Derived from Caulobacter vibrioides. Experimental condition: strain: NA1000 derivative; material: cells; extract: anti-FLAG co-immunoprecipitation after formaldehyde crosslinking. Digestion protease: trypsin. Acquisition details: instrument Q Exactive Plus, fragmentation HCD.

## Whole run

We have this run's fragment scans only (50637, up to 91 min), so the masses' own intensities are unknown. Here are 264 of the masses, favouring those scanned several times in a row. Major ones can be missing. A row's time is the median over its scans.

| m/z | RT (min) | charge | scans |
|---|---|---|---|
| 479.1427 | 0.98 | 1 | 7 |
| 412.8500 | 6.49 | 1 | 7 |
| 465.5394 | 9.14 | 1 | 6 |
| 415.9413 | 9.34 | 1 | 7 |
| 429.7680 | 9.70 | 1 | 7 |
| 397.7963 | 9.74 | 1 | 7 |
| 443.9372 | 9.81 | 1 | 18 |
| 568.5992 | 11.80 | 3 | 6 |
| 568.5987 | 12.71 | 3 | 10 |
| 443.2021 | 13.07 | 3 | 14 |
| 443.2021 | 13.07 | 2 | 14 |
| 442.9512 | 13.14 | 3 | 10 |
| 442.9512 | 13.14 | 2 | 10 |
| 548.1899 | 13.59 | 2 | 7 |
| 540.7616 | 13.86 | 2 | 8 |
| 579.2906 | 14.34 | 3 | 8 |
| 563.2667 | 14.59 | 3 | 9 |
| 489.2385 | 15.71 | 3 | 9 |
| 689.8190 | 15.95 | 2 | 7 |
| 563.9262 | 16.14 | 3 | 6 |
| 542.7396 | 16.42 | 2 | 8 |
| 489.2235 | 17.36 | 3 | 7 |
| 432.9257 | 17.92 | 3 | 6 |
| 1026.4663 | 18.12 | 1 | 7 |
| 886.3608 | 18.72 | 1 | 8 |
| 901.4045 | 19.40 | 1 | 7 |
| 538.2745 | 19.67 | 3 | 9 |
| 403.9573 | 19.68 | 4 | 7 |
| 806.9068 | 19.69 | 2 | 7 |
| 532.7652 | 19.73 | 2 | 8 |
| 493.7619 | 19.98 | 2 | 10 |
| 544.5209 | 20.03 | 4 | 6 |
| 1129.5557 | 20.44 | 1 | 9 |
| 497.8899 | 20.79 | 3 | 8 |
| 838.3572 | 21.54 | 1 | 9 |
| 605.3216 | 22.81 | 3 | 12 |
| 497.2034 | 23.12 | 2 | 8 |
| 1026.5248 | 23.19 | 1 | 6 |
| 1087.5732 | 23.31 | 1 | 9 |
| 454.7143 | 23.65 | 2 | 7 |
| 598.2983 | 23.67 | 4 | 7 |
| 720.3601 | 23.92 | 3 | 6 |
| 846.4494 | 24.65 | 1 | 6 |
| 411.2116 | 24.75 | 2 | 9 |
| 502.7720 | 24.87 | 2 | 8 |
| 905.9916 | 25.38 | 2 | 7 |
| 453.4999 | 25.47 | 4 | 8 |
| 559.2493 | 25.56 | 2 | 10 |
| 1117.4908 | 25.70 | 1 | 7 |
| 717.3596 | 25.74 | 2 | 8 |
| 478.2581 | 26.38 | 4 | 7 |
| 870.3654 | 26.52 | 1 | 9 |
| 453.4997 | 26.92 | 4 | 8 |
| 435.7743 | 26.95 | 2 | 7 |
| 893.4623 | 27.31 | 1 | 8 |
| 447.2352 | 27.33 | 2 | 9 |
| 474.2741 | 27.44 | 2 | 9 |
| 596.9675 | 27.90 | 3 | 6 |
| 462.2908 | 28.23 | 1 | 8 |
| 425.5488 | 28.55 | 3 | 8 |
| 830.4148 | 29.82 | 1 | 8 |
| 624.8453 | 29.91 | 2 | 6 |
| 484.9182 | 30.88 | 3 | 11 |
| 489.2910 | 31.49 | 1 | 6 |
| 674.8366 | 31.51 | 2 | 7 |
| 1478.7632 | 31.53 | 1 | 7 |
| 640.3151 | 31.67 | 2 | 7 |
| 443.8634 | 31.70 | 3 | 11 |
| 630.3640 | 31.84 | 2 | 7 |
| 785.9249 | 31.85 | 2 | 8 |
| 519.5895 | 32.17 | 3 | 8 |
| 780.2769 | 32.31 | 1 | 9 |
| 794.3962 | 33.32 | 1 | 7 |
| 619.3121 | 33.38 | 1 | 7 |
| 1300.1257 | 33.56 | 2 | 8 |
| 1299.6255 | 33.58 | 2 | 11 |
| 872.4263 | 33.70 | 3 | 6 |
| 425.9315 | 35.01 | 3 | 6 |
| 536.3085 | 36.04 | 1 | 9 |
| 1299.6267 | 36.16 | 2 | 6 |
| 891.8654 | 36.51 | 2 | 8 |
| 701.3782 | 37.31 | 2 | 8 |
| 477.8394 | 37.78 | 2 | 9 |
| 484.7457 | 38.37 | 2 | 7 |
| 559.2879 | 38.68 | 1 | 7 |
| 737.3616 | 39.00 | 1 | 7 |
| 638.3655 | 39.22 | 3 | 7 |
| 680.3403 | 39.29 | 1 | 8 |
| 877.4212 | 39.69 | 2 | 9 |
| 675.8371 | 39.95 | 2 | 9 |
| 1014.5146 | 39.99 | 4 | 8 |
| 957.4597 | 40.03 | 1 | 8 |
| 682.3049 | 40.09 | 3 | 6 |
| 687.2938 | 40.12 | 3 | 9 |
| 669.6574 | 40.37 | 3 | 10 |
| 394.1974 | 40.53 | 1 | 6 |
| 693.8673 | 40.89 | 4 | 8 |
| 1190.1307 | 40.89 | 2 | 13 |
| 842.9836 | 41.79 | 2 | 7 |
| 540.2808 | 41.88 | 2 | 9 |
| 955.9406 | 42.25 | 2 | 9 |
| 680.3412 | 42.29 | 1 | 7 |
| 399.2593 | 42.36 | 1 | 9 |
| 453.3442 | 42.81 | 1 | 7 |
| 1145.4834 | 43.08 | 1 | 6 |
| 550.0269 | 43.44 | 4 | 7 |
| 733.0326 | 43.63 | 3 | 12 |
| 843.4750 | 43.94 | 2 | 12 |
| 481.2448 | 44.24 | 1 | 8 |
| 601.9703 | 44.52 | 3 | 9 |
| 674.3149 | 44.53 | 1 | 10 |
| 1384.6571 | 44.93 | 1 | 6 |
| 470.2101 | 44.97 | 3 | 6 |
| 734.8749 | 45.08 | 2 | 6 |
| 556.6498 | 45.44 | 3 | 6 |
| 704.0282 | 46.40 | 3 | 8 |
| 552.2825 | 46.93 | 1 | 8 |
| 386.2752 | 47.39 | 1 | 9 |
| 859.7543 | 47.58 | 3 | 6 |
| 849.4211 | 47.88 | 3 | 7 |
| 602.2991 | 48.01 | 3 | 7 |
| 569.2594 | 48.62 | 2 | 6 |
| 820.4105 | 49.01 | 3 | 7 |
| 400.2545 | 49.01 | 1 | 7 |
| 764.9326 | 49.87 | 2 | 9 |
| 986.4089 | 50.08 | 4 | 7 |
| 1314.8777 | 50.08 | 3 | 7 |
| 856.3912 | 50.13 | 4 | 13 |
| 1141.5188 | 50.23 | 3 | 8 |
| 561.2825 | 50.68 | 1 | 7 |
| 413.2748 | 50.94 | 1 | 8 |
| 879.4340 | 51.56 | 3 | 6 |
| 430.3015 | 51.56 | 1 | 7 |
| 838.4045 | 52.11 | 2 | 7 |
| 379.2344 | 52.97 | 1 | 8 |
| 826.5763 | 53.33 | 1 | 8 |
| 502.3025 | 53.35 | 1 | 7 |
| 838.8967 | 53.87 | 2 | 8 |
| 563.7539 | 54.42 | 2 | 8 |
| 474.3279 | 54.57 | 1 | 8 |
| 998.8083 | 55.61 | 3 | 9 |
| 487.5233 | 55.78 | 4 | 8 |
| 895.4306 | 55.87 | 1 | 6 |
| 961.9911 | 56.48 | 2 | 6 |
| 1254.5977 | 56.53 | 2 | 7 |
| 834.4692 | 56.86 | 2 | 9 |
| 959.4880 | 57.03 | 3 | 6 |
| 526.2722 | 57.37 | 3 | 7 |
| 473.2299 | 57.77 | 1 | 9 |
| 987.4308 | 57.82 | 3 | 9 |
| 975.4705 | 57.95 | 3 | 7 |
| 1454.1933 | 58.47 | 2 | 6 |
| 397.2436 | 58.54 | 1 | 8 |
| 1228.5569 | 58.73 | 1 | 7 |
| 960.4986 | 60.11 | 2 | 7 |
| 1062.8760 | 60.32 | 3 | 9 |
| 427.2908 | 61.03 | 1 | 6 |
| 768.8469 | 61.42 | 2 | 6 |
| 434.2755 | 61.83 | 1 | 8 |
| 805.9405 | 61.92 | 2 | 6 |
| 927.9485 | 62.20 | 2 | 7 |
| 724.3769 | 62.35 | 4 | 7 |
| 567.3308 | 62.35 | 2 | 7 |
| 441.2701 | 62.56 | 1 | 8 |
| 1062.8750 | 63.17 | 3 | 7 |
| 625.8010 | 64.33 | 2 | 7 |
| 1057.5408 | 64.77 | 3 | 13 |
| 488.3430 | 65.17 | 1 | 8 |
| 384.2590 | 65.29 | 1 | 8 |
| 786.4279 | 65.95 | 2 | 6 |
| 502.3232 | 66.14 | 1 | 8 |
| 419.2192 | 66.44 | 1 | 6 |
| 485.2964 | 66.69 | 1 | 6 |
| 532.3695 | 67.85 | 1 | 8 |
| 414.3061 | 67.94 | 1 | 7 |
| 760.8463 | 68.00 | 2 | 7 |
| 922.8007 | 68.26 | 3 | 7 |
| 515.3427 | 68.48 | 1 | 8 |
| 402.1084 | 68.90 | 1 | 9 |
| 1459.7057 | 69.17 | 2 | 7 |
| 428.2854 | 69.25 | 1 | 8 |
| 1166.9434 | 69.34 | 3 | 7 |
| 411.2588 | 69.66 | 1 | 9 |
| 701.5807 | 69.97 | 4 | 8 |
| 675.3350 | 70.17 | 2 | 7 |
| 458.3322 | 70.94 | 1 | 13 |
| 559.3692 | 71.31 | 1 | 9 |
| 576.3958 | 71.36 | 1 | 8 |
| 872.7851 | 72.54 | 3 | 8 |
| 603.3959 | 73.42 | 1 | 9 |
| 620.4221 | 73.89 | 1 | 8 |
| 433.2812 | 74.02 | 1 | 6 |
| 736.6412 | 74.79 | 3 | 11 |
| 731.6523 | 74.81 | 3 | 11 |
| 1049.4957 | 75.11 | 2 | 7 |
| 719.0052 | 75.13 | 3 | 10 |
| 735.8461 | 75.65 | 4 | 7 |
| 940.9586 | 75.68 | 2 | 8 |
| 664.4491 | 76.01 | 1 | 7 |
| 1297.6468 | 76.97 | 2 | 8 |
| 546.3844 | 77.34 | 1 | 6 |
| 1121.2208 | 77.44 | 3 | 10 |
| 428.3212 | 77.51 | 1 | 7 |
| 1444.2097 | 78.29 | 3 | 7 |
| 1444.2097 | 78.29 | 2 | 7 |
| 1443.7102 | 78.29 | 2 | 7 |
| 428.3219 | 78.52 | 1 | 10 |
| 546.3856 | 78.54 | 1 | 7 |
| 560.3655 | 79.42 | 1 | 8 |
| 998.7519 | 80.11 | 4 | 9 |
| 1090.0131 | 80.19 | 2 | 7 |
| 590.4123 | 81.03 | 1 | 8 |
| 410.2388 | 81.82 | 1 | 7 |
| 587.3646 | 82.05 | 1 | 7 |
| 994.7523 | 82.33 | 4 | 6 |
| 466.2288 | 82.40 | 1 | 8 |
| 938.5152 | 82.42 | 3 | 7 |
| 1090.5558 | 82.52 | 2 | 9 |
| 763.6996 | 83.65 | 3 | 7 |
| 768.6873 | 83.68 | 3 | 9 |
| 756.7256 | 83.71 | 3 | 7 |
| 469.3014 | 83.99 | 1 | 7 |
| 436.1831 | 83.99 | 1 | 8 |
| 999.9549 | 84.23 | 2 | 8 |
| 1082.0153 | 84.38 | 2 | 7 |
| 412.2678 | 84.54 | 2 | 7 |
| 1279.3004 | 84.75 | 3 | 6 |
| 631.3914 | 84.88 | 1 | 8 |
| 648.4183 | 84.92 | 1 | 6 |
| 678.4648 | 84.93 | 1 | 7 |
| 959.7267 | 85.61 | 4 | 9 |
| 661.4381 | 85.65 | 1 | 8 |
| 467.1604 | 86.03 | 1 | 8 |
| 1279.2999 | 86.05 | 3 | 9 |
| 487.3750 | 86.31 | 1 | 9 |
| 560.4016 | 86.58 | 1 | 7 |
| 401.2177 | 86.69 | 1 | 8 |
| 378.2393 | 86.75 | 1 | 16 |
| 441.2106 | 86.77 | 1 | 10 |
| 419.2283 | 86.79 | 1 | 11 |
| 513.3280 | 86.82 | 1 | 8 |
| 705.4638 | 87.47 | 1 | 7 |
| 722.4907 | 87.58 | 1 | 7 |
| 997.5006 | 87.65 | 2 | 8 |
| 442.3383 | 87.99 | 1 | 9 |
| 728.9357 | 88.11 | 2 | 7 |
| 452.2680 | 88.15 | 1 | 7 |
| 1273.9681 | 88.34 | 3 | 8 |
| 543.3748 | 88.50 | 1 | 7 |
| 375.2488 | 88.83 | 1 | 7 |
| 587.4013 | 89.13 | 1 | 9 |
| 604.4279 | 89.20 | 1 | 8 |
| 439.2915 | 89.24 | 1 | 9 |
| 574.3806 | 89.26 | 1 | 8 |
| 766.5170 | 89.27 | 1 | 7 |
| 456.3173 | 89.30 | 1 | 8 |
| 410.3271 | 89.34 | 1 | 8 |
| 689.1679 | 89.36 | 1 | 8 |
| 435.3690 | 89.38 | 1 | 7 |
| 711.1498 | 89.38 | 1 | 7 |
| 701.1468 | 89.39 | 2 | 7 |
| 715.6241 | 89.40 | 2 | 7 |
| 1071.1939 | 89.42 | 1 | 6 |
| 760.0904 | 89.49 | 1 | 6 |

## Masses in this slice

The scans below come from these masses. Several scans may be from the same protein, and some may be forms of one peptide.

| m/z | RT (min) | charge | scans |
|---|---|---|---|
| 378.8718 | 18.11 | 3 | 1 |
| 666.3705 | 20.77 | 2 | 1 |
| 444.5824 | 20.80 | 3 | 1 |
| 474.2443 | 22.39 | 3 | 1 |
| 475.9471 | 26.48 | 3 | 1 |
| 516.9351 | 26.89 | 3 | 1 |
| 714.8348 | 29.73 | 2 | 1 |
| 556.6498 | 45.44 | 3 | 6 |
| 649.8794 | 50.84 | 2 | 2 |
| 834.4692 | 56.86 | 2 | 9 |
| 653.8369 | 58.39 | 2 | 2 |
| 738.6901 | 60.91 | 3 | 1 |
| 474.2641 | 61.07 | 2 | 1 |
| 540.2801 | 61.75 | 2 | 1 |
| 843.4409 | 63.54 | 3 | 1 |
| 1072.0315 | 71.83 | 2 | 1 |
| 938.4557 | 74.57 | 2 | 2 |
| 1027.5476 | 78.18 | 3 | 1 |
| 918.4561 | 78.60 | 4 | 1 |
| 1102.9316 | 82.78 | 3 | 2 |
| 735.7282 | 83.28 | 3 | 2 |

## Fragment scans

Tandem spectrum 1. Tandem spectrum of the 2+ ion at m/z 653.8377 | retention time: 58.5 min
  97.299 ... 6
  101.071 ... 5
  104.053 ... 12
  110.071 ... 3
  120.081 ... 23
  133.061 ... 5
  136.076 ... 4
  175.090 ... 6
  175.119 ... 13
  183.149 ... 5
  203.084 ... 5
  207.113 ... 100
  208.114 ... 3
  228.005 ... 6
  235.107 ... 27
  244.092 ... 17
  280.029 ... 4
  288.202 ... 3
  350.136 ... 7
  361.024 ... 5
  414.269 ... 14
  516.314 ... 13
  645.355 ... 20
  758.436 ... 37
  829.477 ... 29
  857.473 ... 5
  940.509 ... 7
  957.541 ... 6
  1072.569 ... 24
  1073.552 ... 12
Matches:
* SFDQALEEVLR (99%)
From: NADP-dependent malic enzyme (CCNA_03663, A0A0H3CFK2)
Peaks accounted for:
y1	175.12
y2	288.20
y4	516.31
y5	645.36
y6	758.44
y7	829.48
y8	957.54
y9	1072.57
b2	235.11
b3	350.14
y8-NH3	940.51
a2	207.11
int(DQ)	244.09
immonium Q	101.07
immonium F	120.08
a2+i	208.11

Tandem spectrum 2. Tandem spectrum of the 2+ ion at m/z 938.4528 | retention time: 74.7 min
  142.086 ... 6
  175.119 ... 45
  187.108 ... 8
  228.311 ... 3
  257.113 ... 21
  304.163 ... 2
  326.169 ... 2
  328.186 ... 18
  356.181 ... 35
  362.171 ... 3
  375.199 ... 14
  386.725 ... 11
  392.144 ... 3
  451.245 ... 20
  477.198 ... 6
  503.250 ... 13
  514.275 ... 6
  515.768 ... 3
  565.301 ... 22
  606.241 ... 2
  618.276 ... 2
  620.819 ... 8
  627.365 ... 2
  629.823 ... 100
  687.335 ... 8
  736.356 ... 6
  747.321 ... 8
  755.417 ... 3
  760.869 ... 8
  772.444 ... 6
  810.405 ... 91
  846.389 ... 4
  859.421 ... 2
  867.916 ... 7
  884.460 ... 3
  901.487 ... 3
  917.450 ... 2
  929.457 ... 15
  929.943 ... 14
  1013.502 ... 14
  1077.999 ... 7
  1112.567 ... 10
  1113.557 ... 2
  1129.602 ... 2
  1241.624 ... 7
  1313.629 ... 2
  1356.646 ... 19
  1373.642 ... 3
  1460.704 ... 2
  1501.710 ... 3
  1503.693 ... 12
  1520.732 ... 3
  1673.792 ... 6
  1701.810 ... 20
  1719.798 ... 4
Matches:
* (ac)-VDVFDEVEEQLRAER (90%)
From: Conserved hypothetical membrane protein (CCNA_01724, A0A0H3C8N5)
Peaks accounted for:
y1	175.12
y2	304.16
y3	375.20
y6	772.44
y7	901.49
y7(2+)	451.25
y8(2+)	515.77
y9	1129.60
y9(2+)	565.30
y10(2+)	629.82
y11(2+)	687.34
y12	1520.73
y12(2+)	760.87
y13(2+)	810.41
y14(2+)	867.92
b1	142.09
b2	257.11
b3	356.18
b4	503.25
b5	618.28
b6	747.32
b7	846.39
b12	1501.71
b14	1701.81
y4-NH3	514.28
y6-NH3	755.42
y7-NH3	884.46
y8-NH3	1013.50
y9-NH3	1112.57
y10-NH3	1241.62
y10-H2O(2+)	620.82
y11-NH3	1356.65
y12-NH3	1503.69
a3	328.19
a14	1673.79
precursor-H2O(2+)	929.46
precursor-NH3(2+)	929.94
int(DVF)	362.17
int(FDE)	392.14
int(DVFD)	477.20

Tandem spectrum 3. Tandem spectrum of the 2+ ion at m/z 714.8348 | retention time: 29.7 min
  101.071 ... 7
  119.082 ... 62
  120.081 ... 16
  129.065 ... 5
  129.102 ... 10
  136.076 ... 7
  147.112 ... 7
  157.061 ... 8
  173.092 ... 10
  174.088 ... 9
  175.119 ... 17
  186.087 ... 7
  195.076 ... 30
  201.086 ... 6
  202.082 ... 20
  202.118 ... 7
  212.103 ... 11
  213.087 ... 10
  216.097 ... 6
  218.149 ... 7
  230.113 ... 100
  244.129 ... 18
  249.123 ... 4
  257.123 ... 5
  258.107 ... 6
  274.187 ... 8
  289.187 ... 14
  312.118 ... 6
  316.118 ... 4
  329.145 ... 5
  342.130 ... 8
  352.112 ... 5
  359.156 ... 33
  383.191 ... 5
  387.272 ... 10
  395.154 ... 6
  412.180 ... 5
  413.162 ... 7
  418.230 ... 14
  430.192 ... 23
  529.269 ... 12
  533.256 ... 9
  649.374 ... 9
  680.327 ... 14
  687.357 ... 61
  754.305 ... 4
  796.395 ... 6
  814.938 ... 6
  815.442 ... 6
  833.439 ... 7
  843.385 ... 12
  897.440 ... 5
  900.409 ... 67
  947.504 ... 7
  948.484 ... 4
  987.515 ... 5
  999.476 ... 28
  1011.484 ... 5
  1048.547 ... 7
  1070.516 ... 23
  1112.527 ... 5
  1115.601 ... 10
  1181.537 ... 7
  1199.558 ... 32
Matches:
* TQEAVGYFDEAAK (99%)
From: Conserved hypothetical membrane protein (CCNA_01724, A0A0H3C8N5)
Peaks accounted for:
y1	147.11
y2	218.15
y3	289.19
y4	418.23
y5	533.26
y6	680.33
y7	843.39
y8	900.41
y9	999.48
y10	1070.52
y11	1199.56
b2	230.11
b3	359.16
b4	430.19
y1-H2O	129.10
y11-H2O	1181.54
b2-H2O	212.10
b2-NH3	213.09
b3-NH3	342.13
b4-H2O	412.18
b4-NH3	413.16
a2	202.12
int(EA-CO)	173.09
int(EA)	201.09
int(QE)	258.11
int(QEA)	329.15
immonium Q	101.07
immonium F	120.08
immonium Y	136.08

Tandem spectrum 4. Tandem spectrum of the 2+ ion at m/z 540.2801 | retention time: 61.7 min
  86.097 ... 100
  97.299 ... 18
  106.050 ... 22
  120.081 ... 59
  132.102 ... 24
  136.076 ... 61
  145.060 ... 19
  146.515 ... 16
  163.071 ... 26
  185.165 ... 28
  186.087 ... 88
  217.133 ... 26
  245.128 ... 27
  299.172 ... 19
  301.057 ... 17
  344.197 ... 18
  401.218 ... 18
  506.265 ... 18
Matches:
* ANLFQPFVGS (99%)
From: histidine kinase (cenK, A0A0H3C509)
Peaks accounted for:
y1	106.05
y2	163.07
y5	506.27
b2	186.09
b3	299.17
y2-H2O	145.06
int(PF-CO)	217.13
int(PF)	245.13
int(PFV)	344.20
int(PFVG)	401.22
immonium L/I	86.10
immonium F	120.08

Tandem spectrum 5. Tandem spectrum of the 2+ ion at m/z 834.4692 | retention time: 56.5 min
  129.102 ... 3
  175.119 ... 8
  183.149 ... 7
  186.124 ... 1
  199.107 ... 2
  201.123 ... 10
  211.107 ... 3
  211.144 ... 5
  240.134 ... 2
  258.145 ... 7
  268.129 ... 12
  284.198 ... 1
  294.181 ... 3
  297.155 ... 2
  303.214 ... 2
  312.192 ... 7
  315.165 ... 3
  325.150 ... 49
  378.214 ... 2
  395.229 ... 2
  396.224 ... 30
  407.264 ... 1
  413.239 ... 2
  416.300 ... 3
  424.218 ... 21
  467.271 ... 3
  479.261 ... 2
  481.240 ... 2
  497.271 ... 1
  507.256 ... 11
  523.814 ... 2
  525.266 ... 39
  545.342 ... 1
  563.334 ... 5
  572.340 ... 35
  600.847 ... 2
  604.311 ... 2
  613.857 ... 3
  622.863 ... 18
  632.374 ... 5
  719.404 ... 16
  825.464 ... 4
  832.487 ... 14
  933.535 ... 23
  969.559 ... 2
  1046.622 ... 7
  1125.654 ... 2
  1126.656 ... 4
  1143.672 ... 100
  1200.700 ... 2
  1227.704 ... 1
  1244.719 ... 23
Matches:
* SPSRPPQTKLSTGRR (55%)
From: Uncharacterized protein (CCNA_00927, A0A0H3C859), if the peptide is right
Peaks accounted for:
y1	175.12
y9	1046.62
y9(2+)	523.81
y10	1143.67
y10(2+)	572.34
y10-H2O	1125.65
y10-NH3	1126.66
y10-H2O(2+)	563.33
precursor-H2O(2+)	825.46

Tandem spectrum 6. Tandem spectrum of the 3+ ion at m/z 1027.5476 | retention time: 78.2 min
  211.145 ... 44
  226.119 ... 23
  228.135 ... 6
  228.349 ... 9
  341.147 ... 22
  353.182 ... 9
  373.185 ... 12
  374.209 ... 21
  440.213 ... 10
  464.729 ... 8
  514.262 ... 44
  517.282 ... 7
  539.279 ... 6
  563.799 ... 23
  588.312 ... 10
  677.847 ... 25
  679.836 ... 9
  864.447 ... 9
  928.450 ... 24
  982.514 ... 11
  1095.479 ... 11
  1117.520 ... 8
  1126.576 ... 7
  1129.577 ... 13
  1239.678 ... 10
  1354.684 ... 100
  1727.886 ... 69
Matches:
* QVAAFAPDQVVLLPLYPQFSTTTTGSSLK via the M+1 peak (90%)
From: Ferrochelatase (hemH, B8GW40)
Peaks accounted for:
y10	982.51
y11	1129.58
y13	1354.68
y13(2+)	677.85
y16	1727.89
y16(2+)	864.45
b2	228.14
b5	517.28
b6	588.31
b9	928.45
b11	1126.58
b12	1239.68
b4-NH3	353.18
int(LP)	211.15
int(PQ)	226.12
int(PDQ)	341.15
int(PQF)	373.19
int(PLY)	374.21
int(PDQV)	440.21
int(PDQVV)	539.28

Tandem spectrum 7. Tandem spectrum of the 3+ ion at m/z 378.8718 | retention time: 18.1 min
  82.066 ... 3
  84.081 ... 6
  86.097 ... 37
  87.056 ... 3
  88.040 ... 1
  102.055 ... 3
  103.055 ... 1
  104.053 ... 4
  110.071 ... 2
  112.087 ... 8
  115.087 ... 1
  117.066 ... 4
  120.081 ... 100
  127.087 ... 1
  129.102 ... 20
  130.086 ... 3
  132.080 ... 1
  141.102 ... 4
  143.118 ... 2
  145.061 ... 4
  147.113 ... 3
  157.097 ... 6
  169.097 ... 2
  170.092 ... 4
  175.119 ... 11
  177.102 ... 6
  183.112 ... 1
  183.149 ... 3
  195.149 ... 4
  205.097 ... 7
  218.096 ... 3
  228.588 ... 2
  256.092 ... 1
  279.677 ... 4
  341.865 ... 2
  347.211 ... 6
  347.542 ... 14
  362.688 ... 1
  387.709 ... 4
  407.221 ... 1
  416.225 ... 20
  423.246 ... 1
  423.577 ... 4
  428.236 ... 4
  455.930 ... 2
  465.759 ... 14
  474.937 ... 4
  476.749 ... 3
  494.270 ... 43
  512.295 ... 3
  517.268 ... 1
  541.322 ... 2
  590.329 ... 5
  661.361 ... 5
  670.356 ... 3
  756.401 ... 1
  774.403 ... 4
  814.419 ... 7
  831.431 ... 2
Matches:
* FGVGSEINRR (99%)
From: Molybdopterin-guanine dinucleotide biosynthesis protein A (CCNA_02098, A0A0H3C9I1)
Peaks accounted for:
y1	175.12
y4(2+)	279.68
y6(2+)	387.71
y7(2+)	416.23
y8(2+)	465.76
y9(2+)	494.27
b2	205.10
y3-NH3	428.24
y4-NH3	541.32
y5-NH3	670.36
y7-NH3	814.42
y7-H2O(2+)	407.22
a2	177.10
int(GS-CO)	117.07
int(GV-CO)	129.10
int(GS)	145.06
int(GV)	157.10
immonium L/I	86.10
immonium N	87.06
immonium E	102.06
immonium R-NH3	112.09
immonium F	120.08

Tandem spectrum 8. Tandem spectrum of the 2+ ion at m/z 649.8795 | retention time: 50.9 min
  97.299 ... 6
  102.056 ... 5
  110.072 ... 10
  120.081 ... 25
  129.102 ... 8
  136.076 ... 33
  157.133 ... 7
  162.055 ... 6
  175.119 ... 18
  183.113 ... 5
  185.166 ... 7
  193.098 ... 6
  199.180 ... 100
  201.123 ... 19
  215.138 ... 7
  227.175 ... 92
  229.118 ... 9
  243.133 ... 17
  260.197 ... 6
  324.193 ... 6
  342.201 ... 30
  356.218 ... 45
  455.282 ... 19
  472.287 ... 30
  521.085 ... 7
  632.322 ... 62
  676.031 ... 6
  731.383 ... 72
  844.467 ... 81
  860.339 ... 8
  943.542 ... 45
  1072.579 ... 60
Matches:
* LLEVLVC(cam)PVTR (99%)
From: UPF0434 protein CCNA_00107 (CCNA_00107, B8GXJ8)
Peaks accounted for:
y1	175.12
y4	472.29
y5	632.32
y6	731.38
y7	844.47
y8	943.54
y9	1072.58
b2	227.18
b3	356.22
b4	455.28
a2	199.18
int(VT-H2O)	183.11
int(VT)	201.12
int(LE-CO)	215.14
int(EV)	229.12
int(LE)	243.13
int(LEV-H2O)	324.19
int(LEV)	342.20
immonium E	102.06

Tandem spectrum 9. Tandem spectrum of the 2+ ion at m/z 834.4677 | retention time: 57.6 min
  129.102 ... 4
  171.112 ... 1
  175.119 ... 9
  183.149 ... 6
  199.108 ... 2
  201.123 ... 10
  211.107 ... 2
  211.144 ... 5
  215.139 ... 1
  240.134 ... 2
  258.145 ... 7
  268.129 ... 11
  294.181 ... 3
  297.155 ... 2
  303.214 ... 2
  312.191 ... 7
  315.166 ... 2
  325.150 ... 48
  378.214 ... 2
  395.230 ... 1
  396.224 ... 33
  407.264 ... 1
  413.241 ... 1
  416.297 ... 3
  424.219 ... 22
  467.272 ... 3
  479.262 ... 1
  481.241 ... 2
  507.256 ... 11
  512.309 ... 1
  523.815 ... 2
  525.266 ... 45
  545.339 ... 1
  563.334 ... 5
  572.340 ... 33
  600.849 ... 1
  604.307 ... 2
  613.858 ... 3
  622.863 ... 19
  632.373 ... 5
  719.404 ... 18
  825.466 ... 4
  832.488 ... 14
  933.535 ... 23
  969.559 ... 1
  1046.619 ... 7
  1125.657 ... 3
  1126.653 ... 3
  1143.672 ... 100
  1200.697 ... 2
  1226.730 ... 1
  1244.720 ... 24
Matches:
* SPSRPPQTKLSTGRR (60%)
From: Uncharacterized protein (CCNA_00927, A0A0H3C859), if the peptide is right
Peaks accounted for:
y1	175.12
y9	1046.62
y9(2+)	523.82
y10	1143.67
y10(2+)	572.34
y10-H2O	1125.66
y10-NH3	1126.65
y10-H2O(2+)	563.33
precursor-H2O(2+)	825.47

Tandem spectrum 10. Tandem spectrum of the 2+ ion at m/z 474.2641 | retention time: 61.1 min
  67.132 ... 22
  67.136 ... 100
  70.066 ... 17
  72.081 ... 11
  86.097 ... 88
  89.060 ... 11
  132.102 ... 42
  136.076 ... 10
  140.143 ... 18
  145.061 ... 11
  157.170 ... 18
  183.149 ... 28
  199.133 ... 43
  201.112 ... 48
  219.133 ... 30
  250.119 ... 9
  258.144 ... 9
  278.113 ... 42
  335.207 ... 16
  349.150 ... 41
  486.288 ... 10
Matches: unknown

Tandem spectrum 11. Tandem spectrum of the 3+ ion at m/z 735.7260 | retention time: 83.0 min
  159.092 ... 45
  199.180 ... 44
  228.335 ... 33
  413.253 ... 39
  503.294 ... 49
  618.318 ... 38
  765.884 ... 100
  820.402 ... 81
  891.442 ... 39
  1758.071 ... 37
Matches:
* LIWYVPPFVAQAAMDTGVAR (90%)
From: NADP-dependent malic enzyme (CCNA_03663, A0A0H3CFK2)
Peaks accounted for:
y5	503.29
y6	618.32
y8	820.40
y9	891.44
y15(2+)	765.88
b3	413.25
a2	199.18
immonium W	159.09

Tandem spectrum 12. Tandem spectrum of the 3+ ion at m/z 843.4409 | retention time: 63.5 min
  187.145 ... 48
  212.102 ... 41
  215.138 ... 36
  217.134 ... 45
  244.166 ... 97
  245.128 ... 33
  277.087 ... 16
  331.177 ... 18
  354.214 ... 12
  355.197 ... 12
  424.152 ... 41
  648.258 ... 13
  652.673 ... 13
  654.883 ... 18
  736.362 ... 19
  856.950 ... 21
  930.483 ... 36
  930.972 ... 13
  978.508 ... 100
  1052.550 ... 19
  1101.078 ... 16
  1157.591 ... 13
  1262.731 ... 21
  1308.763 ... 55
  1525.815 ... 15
Matches:
* LTGGPFPFWGC(cam)PPKDALTTLQPK (60%)
From: Molybdopterin-guanine dinucleotide biosynthesis protein A (CCNA_02098, A0A0H3C9I1), if the peptide is right
Peaks accounted for:
y2	244.17
y12	1308.76
y12(2+)	654.88
y14	1525.82
y17(2+)	978.51
y21(2+)	1157.59
b2	215.14
y3-H2O	354.21
y3-NH3	355.20
a2	187.15
int(GGP)	212.10
int(PF-CO)	217.13
int(PF)	245.13
int(PFWGC(cam))	648.26

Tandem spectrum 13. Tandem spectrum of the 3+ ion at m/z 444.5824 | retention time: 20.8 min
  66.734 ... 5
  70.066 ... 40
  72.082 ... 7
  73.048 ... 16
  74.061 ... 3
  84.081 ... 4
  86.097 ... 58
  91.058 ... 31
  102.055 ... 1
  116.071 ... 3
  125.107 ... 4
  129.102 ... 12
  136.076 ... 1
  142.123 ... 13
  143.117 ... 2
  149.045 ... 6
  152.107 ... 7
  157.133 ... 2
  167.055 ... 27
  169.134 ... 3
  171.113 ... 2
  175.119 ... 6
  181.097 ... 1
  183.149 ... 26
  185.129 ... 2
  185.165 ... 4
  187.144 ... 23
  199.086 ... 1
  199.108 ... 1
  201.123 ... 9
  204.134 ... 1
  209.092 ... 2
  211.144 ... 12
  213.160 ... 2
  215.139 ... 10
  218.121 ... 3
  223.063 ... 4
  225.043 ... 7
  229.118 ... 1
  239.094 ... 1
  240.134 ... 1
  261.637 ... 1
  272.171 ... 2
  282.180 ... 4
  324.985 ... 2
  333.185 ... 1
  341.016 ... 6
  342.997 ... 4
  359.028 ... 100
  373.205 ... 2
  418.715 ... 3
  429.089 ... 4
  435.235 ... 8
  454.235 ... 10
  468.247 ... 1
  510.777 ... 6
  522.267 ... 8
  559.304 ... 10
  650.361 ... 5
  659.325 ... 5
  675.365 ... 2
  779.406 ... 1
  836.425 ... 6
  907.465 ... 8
Matches:
* LTPLAGEKSPYR (99%)
From: Conserved hypothetical membrane protein (CCNA_01724, A0A0H3C8N5)
Peaks accounted for:
y1	175.12
y3	435.24
y3(2+)	218.12
y4	522.27
y4(2+)	261.64
y5	650.36
y6	779.41
y7	836.43
y7(2+)	418.72
y8	907.47
y8(2+)	454.24
y9(2+)	510.78
y10(2+)	559.30
y10(3+)	373.21
b2	215.14
a2	187.14
int(PLA)	282.18
int(PLAGE)	468.25
immonium P	70.07
immonium T	74.06
immonium K-NH3	84.08
immonium L/I	86.10
immonium E	102.06
immonium Y	136.08

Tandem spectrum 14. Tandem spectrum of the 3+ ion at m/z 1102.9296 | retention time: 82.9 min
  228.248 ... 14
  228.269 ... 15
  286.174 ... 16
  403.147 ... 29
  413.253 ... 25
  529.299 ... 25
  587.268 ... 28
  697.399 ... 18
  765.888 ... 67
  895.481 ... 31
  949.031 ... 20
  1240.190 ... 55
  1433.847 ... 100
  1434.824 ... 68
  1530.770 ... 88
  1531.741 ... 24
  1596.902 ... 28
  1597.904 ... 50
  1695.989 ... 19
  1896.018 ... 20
Matches:
* ALTDADLEGVEVVVAEVYPSLLKPTPAPGEVK (90%)
From: Molybdopterin-guanine dinucleotide biosynthesis protein A (CCNA_02098, A0A0H3C9I1)
Peaks accounted for:
y5	529.30
y7	697.40
y9	895.48
y14	1433.85
y15	1596.90
y16	1695.99
y18	1896.02
b3	286.17
b6	587.27
int(TDAD)	403.15
y15+i	1597.90

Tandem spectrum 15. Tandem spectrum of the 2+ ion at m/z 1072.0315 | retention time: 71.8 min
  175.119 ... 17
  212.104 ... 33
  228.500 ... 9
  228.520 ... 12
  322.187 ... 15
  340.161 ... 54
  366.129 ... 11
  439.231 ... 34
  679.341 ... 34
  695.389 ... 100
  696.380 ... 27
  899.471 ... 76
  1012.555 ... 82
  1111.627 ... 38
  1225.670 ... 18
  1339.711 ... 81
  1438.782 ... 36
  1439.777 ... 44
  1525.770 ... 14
Matches:
* SDYPNQVNNVLGFPYIFR (99%)
From: NADP-dependent malic enzyme (CCNA_03663, A0A0H3CFK2)
Peaks accounted for:
y1	175.12
y2	322.19
y5	695.39
y7	899.47
y8	1012.56
y9	1111.63
y10	1225.67
y11	1339.71
y12	1438.78
b3	366.13
int(PN)	212.10
int(PNQ)	340.16
int(PNQV)	439.23
y12+i	1439.78

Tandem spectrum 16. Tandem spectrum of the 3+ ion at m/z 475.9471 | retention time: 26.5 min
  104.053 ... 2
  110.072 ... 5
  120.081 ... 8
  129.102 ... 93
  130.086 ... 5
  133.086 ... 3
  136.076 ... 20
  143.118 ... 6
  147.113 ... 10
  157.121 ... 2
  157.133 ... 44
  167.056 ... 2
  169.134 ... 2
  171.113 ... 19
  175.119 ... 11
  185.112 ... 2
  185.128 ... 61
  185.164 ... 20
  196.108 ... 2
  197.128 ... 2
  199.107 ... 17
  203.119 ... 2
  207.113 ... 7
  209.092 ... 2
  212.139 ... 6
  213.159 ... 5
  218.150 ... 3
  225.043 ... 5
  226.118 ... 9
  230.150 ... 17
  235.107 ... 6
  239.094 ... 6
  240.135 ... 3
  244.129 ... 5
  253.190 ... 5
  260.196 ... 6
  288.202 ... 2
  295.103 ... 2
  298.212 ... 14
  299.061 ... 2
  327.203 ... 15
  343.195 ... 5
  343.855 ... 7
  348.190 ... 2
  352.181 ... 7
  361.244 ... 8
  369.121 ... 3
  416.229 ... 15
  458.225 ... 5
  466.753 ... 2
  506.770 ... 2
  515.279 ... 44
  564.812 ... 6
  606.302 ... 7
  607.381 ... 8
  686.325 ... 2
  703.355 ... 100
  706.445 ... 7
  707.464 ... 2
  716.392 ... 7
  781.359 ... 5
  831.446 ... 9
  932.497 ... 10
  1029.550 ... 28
Matches:
* IAIVPTKPMATQR (99%)
From: NADP-dependent malic enzyme (CCNA_03663, A0A0H3CFK2)
Peaks accounted for:
y1	175.12
y5	606.30
y6	703.36
y6(2+)	352.18
y7	831.45
y7(2+)	416.23
y8	932.50
y8(2+)	466.75
y9	1029.55
y9(2+)	515.28
y10(2+)	564.81
b2	185.13
b3	298.21
y6-NH3	686.33
y9-NH3(2+)	506.77
b7-NH3	706.45
a2	157.13
int(VP-CO)	169.13
int(PT-CO)	171.11
int(IV-CO)	185.16
int(VP)	197.13
int(PT)	199.11
int(TK-H2O)	212.14
int(IV)	213.16
int(TK)	230.15
int(PTK)	327.20
immonium M	104.05

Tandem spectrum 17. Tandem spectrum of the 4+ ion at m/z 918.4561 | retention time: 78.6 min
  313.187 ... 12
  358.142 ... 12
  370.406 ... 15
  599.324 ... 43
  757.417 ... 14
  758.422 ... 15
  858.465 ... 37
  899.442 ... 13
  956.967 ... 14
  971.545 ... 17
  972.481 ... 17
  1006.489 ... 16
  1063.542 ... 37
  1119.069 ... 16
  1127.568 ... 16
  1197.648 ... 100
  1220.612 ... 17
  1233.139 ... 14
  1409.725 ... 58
Matches:
* GAFTPEMIASMAPNPVIFAMANPDPEITPEEVKR (60%)
From: NADP-dependent malic enzyme (CCNA_03663, A0A0H3CFK2), if the peptide is right
Peaks accounted for:
y6	757.42
y7	858.47
y8	971.55
y10	1197.65
y10(2+)	599.32
y12	1409.73
y17(2+)	972.48
int(PEM)	358.14

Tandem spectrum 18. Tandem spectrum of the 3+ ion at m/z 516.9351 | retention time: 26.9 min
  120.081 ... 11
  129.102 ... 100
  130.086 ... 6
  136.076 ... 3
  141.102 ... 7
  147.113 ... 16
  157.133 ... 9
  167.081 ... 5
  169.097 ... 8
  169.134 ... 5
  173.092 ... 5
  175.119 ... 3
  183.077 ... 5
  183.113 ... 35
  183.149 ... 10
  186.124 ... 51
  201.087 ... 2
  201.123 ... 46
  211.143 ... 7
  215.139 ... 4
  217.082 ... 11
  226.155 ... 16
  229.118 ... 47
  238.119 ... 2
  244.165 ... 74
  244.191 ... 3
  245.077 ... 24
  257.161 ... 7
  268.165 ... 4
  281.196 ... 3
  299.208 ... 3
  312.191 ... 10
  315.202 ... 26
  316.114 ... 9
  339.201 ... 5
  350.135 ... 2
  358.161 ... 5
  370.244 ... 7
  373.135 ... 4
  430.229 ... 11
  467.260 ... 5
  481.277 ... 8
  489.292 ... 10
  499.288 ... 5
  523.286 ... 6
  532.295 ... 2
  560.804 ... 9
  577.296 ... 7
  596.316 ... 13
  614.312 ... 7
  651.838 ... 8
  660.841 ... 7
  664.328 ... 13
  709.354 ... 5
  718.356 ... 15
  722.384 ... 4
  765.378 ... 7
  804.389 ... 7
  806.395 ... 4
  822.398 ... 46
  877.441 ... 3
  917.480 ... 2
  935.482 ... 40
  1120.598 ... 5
Matches:
* LDEAGKLGTSFDAPK (99%)
From: Molybdopterin-guanine dinucleotide biosynthesis protein A (CCNA_02098, A0A0H3C9I1)
Peaks accounted for:
y1	147.11
y2	244.17
y3	315.20
y4	430.23
y5	577.30
y6	664.33
y7	765.38
y8	822.40
y9	935.48
y10(2+)	532.30
y11	1120.60
y11(2+)	560.80
y12(2+)	596.32
y13(2+)	660.84
y14(2+)	718.36
b2	229.12
b3	358.16
b6	614.31
y1-H2O	129.10
y1-NH3	130.09
y2-H2O	226.16
y8-H2O	804.39
y9-H2O	917.48
y10-H2O(2+)	523.29
y13-H2O(2+)	651.84
y14-H2O(2+)	709.35
a2	201.12
int(AP-CO)	141.10
int(AP)	169.10
int(EA-CO)	173.09
int(EA-H2O)	183.08
int(GK)	186.12
int(EA)	201.09
int(DE-CO)	217.08
int(DE)	245.08
int(AGK)	257.16
int(GKL)	299.21
int(DEA)	316.11
int(SFD)	350.14
int(AGKL)	370.24
int(DEAG)	373.14
immonium F	120.08

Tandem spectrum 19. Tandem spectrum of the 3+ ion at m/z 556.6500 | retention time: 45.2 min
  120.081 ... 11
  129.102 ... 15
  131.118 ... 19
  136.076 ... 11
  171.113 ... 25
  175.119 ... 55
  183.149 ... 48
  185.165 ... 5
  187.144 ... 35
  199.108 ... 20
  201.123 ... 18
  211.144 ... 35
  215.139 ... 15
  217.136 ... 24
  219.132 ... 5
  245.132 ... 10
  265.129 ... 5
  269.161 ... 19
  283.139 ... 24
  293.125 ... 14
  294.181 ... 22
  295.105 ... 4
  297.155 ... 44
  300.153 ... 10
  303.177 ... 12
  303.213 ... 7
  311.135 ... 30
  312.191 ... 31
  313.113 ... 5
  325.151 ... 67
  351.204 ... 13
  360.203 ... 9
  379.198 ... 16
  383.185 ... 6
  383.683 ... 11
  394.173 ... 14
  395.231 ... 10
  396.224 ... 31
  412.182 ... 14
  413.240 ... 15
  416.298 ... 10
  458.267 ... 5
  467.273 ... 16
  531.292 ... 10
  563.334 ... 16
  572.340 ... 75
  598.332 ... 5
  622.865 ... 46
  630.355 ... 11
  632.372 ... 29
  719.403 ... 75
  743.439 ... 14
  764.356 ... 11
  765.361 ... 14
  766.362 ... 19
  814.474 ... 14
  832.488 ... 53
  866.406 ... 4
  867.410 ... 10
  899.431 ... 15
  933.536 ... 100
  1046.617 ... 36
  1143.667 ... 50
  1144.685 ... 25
Matches:
* SPSRPPQTKLSTGRR (50%)
From: Uncharacterized protein (CCNA_00927, A0A0H3C859), if the peptide is right
Peaks accounted for:
y1	175.12
y9	1046.62
y10	1143.67
y10(2+)	572.34
y10-H2O(2+)	563.33

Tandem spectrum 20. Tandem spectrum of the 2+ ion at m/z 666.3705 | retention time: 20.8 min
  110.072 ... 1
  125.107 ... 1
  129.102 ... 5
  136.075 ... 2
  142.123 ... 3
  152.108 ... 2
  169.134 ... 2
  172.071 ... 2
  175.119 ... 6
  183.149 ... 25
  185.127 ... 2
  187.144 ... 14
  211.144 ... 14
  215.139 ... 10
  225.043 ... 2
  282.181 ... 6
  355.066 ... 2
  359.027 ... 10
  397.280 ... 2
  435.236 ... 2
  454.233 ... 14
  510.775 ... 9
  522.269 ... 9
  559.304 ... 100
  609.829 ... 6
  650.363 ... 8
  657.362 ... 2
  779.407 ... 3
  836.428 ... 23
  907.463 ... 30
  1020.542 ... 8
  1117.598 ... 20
The same neutral mass as scan 13, at another charge and at about the same time. Recurring here: that scan's y4, y5, y6, y7, y8, y8(2+), y9(2+) and y10(2+).
Matches:
* LTPLAGEKSPYR (99%)
From: Conserved hypothetical membrane protein (CCNA_01724, A0A0H3C8N5)
Peaks accounted for:
y1	175.12
y3	435.24
y4	522.27
y5	650.36
y6	779.41
y7	836.43
y8	907.46
y8(2+)	454.23
y9	1020.54
y9(2+)	510.78
y10	1117.60
y10(2+)	559.30
y11(2+)	609.83
b2	215.14
a2	187.14
precursor-H2O(2+)	657.36
int(PL-CO)	183.15
int(LA)	185.13
int(PL)	211.14
int(PLA)	282.18
immonium Y	136.08

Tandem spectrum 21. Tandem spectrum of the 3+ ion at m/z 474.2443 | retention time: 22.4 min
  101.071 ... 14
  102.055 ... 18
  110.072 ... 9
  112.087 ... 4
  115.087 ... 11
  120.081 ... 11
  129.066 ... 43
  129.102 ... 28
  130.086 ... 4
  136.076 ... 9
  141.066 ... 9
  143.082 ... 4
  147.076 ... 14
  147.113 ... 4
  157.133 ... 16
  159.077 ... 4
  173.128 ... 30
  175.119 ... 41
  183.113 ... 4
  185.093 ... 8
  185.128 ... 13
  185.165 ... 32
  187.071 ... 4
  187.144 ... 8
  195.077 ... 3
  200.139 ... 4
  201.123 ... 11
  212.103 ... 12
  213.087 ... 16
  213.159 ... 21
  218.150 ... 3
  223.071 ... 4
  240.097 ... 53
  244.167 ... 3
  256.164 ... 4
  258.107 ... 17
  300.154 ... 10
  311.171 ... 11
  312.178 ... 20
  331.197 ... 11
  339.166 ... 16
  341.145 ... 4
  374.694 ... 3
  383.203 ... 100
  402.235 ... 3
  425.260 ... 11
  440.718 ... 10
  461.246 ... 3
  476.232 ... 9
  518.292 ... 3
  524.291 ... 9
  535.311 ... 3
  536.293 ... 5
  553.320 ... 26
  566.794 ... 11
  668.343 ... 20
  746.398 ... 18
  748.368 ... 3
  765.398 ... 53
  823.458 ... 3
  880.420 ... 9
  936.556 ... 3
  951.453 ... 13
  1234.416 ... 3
Matches:
* EQVLADPDQLHR (99%)
From: histidine kinase (cenK, A0A0H3C509)
Peaks accounted for:
y1	175.12
y2	312.18
y3	425.26
y4	553.32
y5	668.34
y6	765.40
y6(2+)	383.20
y7	880.42
y7(2+)	440.72
y8	951.45
y8(2+)	476.23
b2	258.11
y4-H2O	535.31
y4-NH3	536.29
y6-NH3	748.37
y6-NH3(2+)	374.69
b2-H2O	240.10
b3-H2O	339.17
a1	102.06
int(LA-CO)	157.13
int(AD-CO)	159.08
int(DP-CO)	185.09
int(LA)	185.13
int(VL-CO)	185.17
int(AD)	187.07
int(DP)	213.09
int(VL)	213.16
int(LAD)	300.15
int(PDQ)	341.15
immonium Q	101.07
immonium H	110.07
immonium R-NH3	112.09

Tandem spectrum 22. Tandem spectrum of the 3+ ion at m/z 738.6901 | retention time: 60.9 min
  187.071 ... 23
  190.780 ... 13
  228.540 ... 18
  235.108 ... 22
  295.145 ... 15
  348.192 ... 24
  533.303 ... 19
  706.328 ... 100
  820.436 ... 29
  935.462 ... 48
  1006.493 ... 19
Matches:
* NSFAASMVTLGEADGMVTGVTR (60%)
From: NADP-dependent malic enzyme (CCNA_03663, A0A0H3CFK2), if the peptide is right
Peaks accounted for:
y5	533.30
y8	820.44
y9	935.46
y10	1006.49

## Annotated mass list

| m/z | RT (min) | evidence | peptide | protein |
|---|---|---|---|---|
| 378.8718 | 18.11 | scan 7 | FGVGSEINRR | Molybdopterin-guanine dinucleotide biosynthesis protein A (A0A0H3C9I1) |
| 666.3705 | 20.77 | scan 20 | LTPLAGEKSPYR | Conserved hypothetical membrane protein (A0A0H3C8N5) |
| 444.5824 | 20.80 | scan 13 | LTPLAGEKSPYR | Conserved hypothetical membrane protein (A0A0H3C8N5) |
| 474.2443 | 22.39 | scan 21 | EQVLADPDQLHR | cenK |
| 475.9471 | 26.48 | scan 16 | IAIVPTKPMATQR | NADP-dependent malic enzyme (A0A0H3CFK2) |
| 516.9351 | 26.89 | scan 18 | LDEAGKLGTSFDAPK | Molybdopterin-guanine dinucleotide biosynthesis protein A (A0A0H3C9I1) |
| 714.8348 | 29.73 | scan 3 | TQEAVGYFDEAAK | Conserved hypothetical membrane protein (A0A0H3C8N5) |
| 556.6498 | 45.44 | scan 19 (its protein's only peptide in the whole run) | SPSRPPQTKLSTGRR (only a guess) | Uncharacterized protein (A0A0H3C859), if the peptide is right (rests on one peptide) |
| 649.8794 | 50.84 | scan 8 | LLEVLVC(cam)PVTR | CCNA_00107 |
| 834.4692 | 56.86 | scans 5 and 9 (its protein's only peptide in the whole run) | SPSRPPQTKLSTGRR (uncertain) | Uncharacterized protein (A0A0H3C859), if the peptide is right (rests on one peptide) |
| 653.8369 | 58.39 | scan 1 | SFDQALEEVLR | NADP-dependent malic enzyme (A0A0H3CFK2) |
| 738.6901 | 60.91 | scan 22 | NSFAASMVTLGEADGMVTGVTR (uncertain) | NADP-dependent malic enzyme (A0A0H3CFK2), if the peptide is right |
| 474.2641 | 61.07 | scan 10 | no label | - |
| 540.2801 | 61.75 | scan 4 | ANLFQPFVGS | cenK |
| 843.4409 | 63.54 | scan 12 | LTGGPFPFWGC(cam)PPKDALTTLQPK (uncertain) | Molybdopterin-guanine dinucleotide biosynthesis protein A (A0A0H3C9I1), if the peptide is right |
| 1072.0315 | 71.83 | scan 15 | SDYPNQVNNVLGFPYIFR | NADP-dependent malic enzyme (A0A0H3CFK2) |
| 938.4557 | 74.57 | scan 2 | (ac)-VDVFDEVEEQLRAER | Conserved hypothetical membrane protein (A0A0H3C8N5) |
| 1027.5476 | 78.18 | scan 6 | QVAAFAPDQVVLLPLYPQFSTTTTGSSLK via the M+1 peak | hemH |
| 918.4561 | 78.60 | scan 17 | GAFTPEMIASMAPNPVIFAMANPDPEITPEEVKR (uncertain) | NADP-dependent malic enzyme (A0A0H3CFK2), if the peptide is right |
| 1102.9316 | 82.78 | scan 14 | ALTDADLEGVEVVVAEVYPSLLKPTPAPGEVK | Molybdopterin-guanine dinucleotide biosynthesis protein A (A0A0H3C9I1) |
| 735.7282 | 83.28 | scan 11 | LIWYVPPFVAQAAMDTGVAR | NADP-dependent malic enzyme (A0A0H3CFK2) |

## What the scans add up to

- Scans 1, 11, 15 and 16: 4 peptides of NADP-dependent malic enzyme (CCNA_03663, A0A0H3CFK2). These scans cover residues 31-43, 321-338, 397-416 and 567-577 of its 766 residues. Scans 17 and 22 may belong here too.
- Scans 2, 3, 13 and 20: 3 peptides of Conserved hypothetical membrane protein (CCNA_01724, A0A0H3C8N5). These scans cover residues 2-16, 108-120 and 152-163 of its 250 residues.
- Scans 4 and 21: 2 peptides of histidine kinase (cenK, A0A0H3C509). These scans cover residues 364-375 and 428-437 of its 501 residues.
- Scans 7, 14 and 18: 3 peptides of Molybdopterin-guanine dinucleotide biosynthesis protein A (CCNA_02098, A0A0H3C9I1). These scans cover residues 118-127, 218-249 and 264-278 of its 298 residues. Scan 12 may belong here too.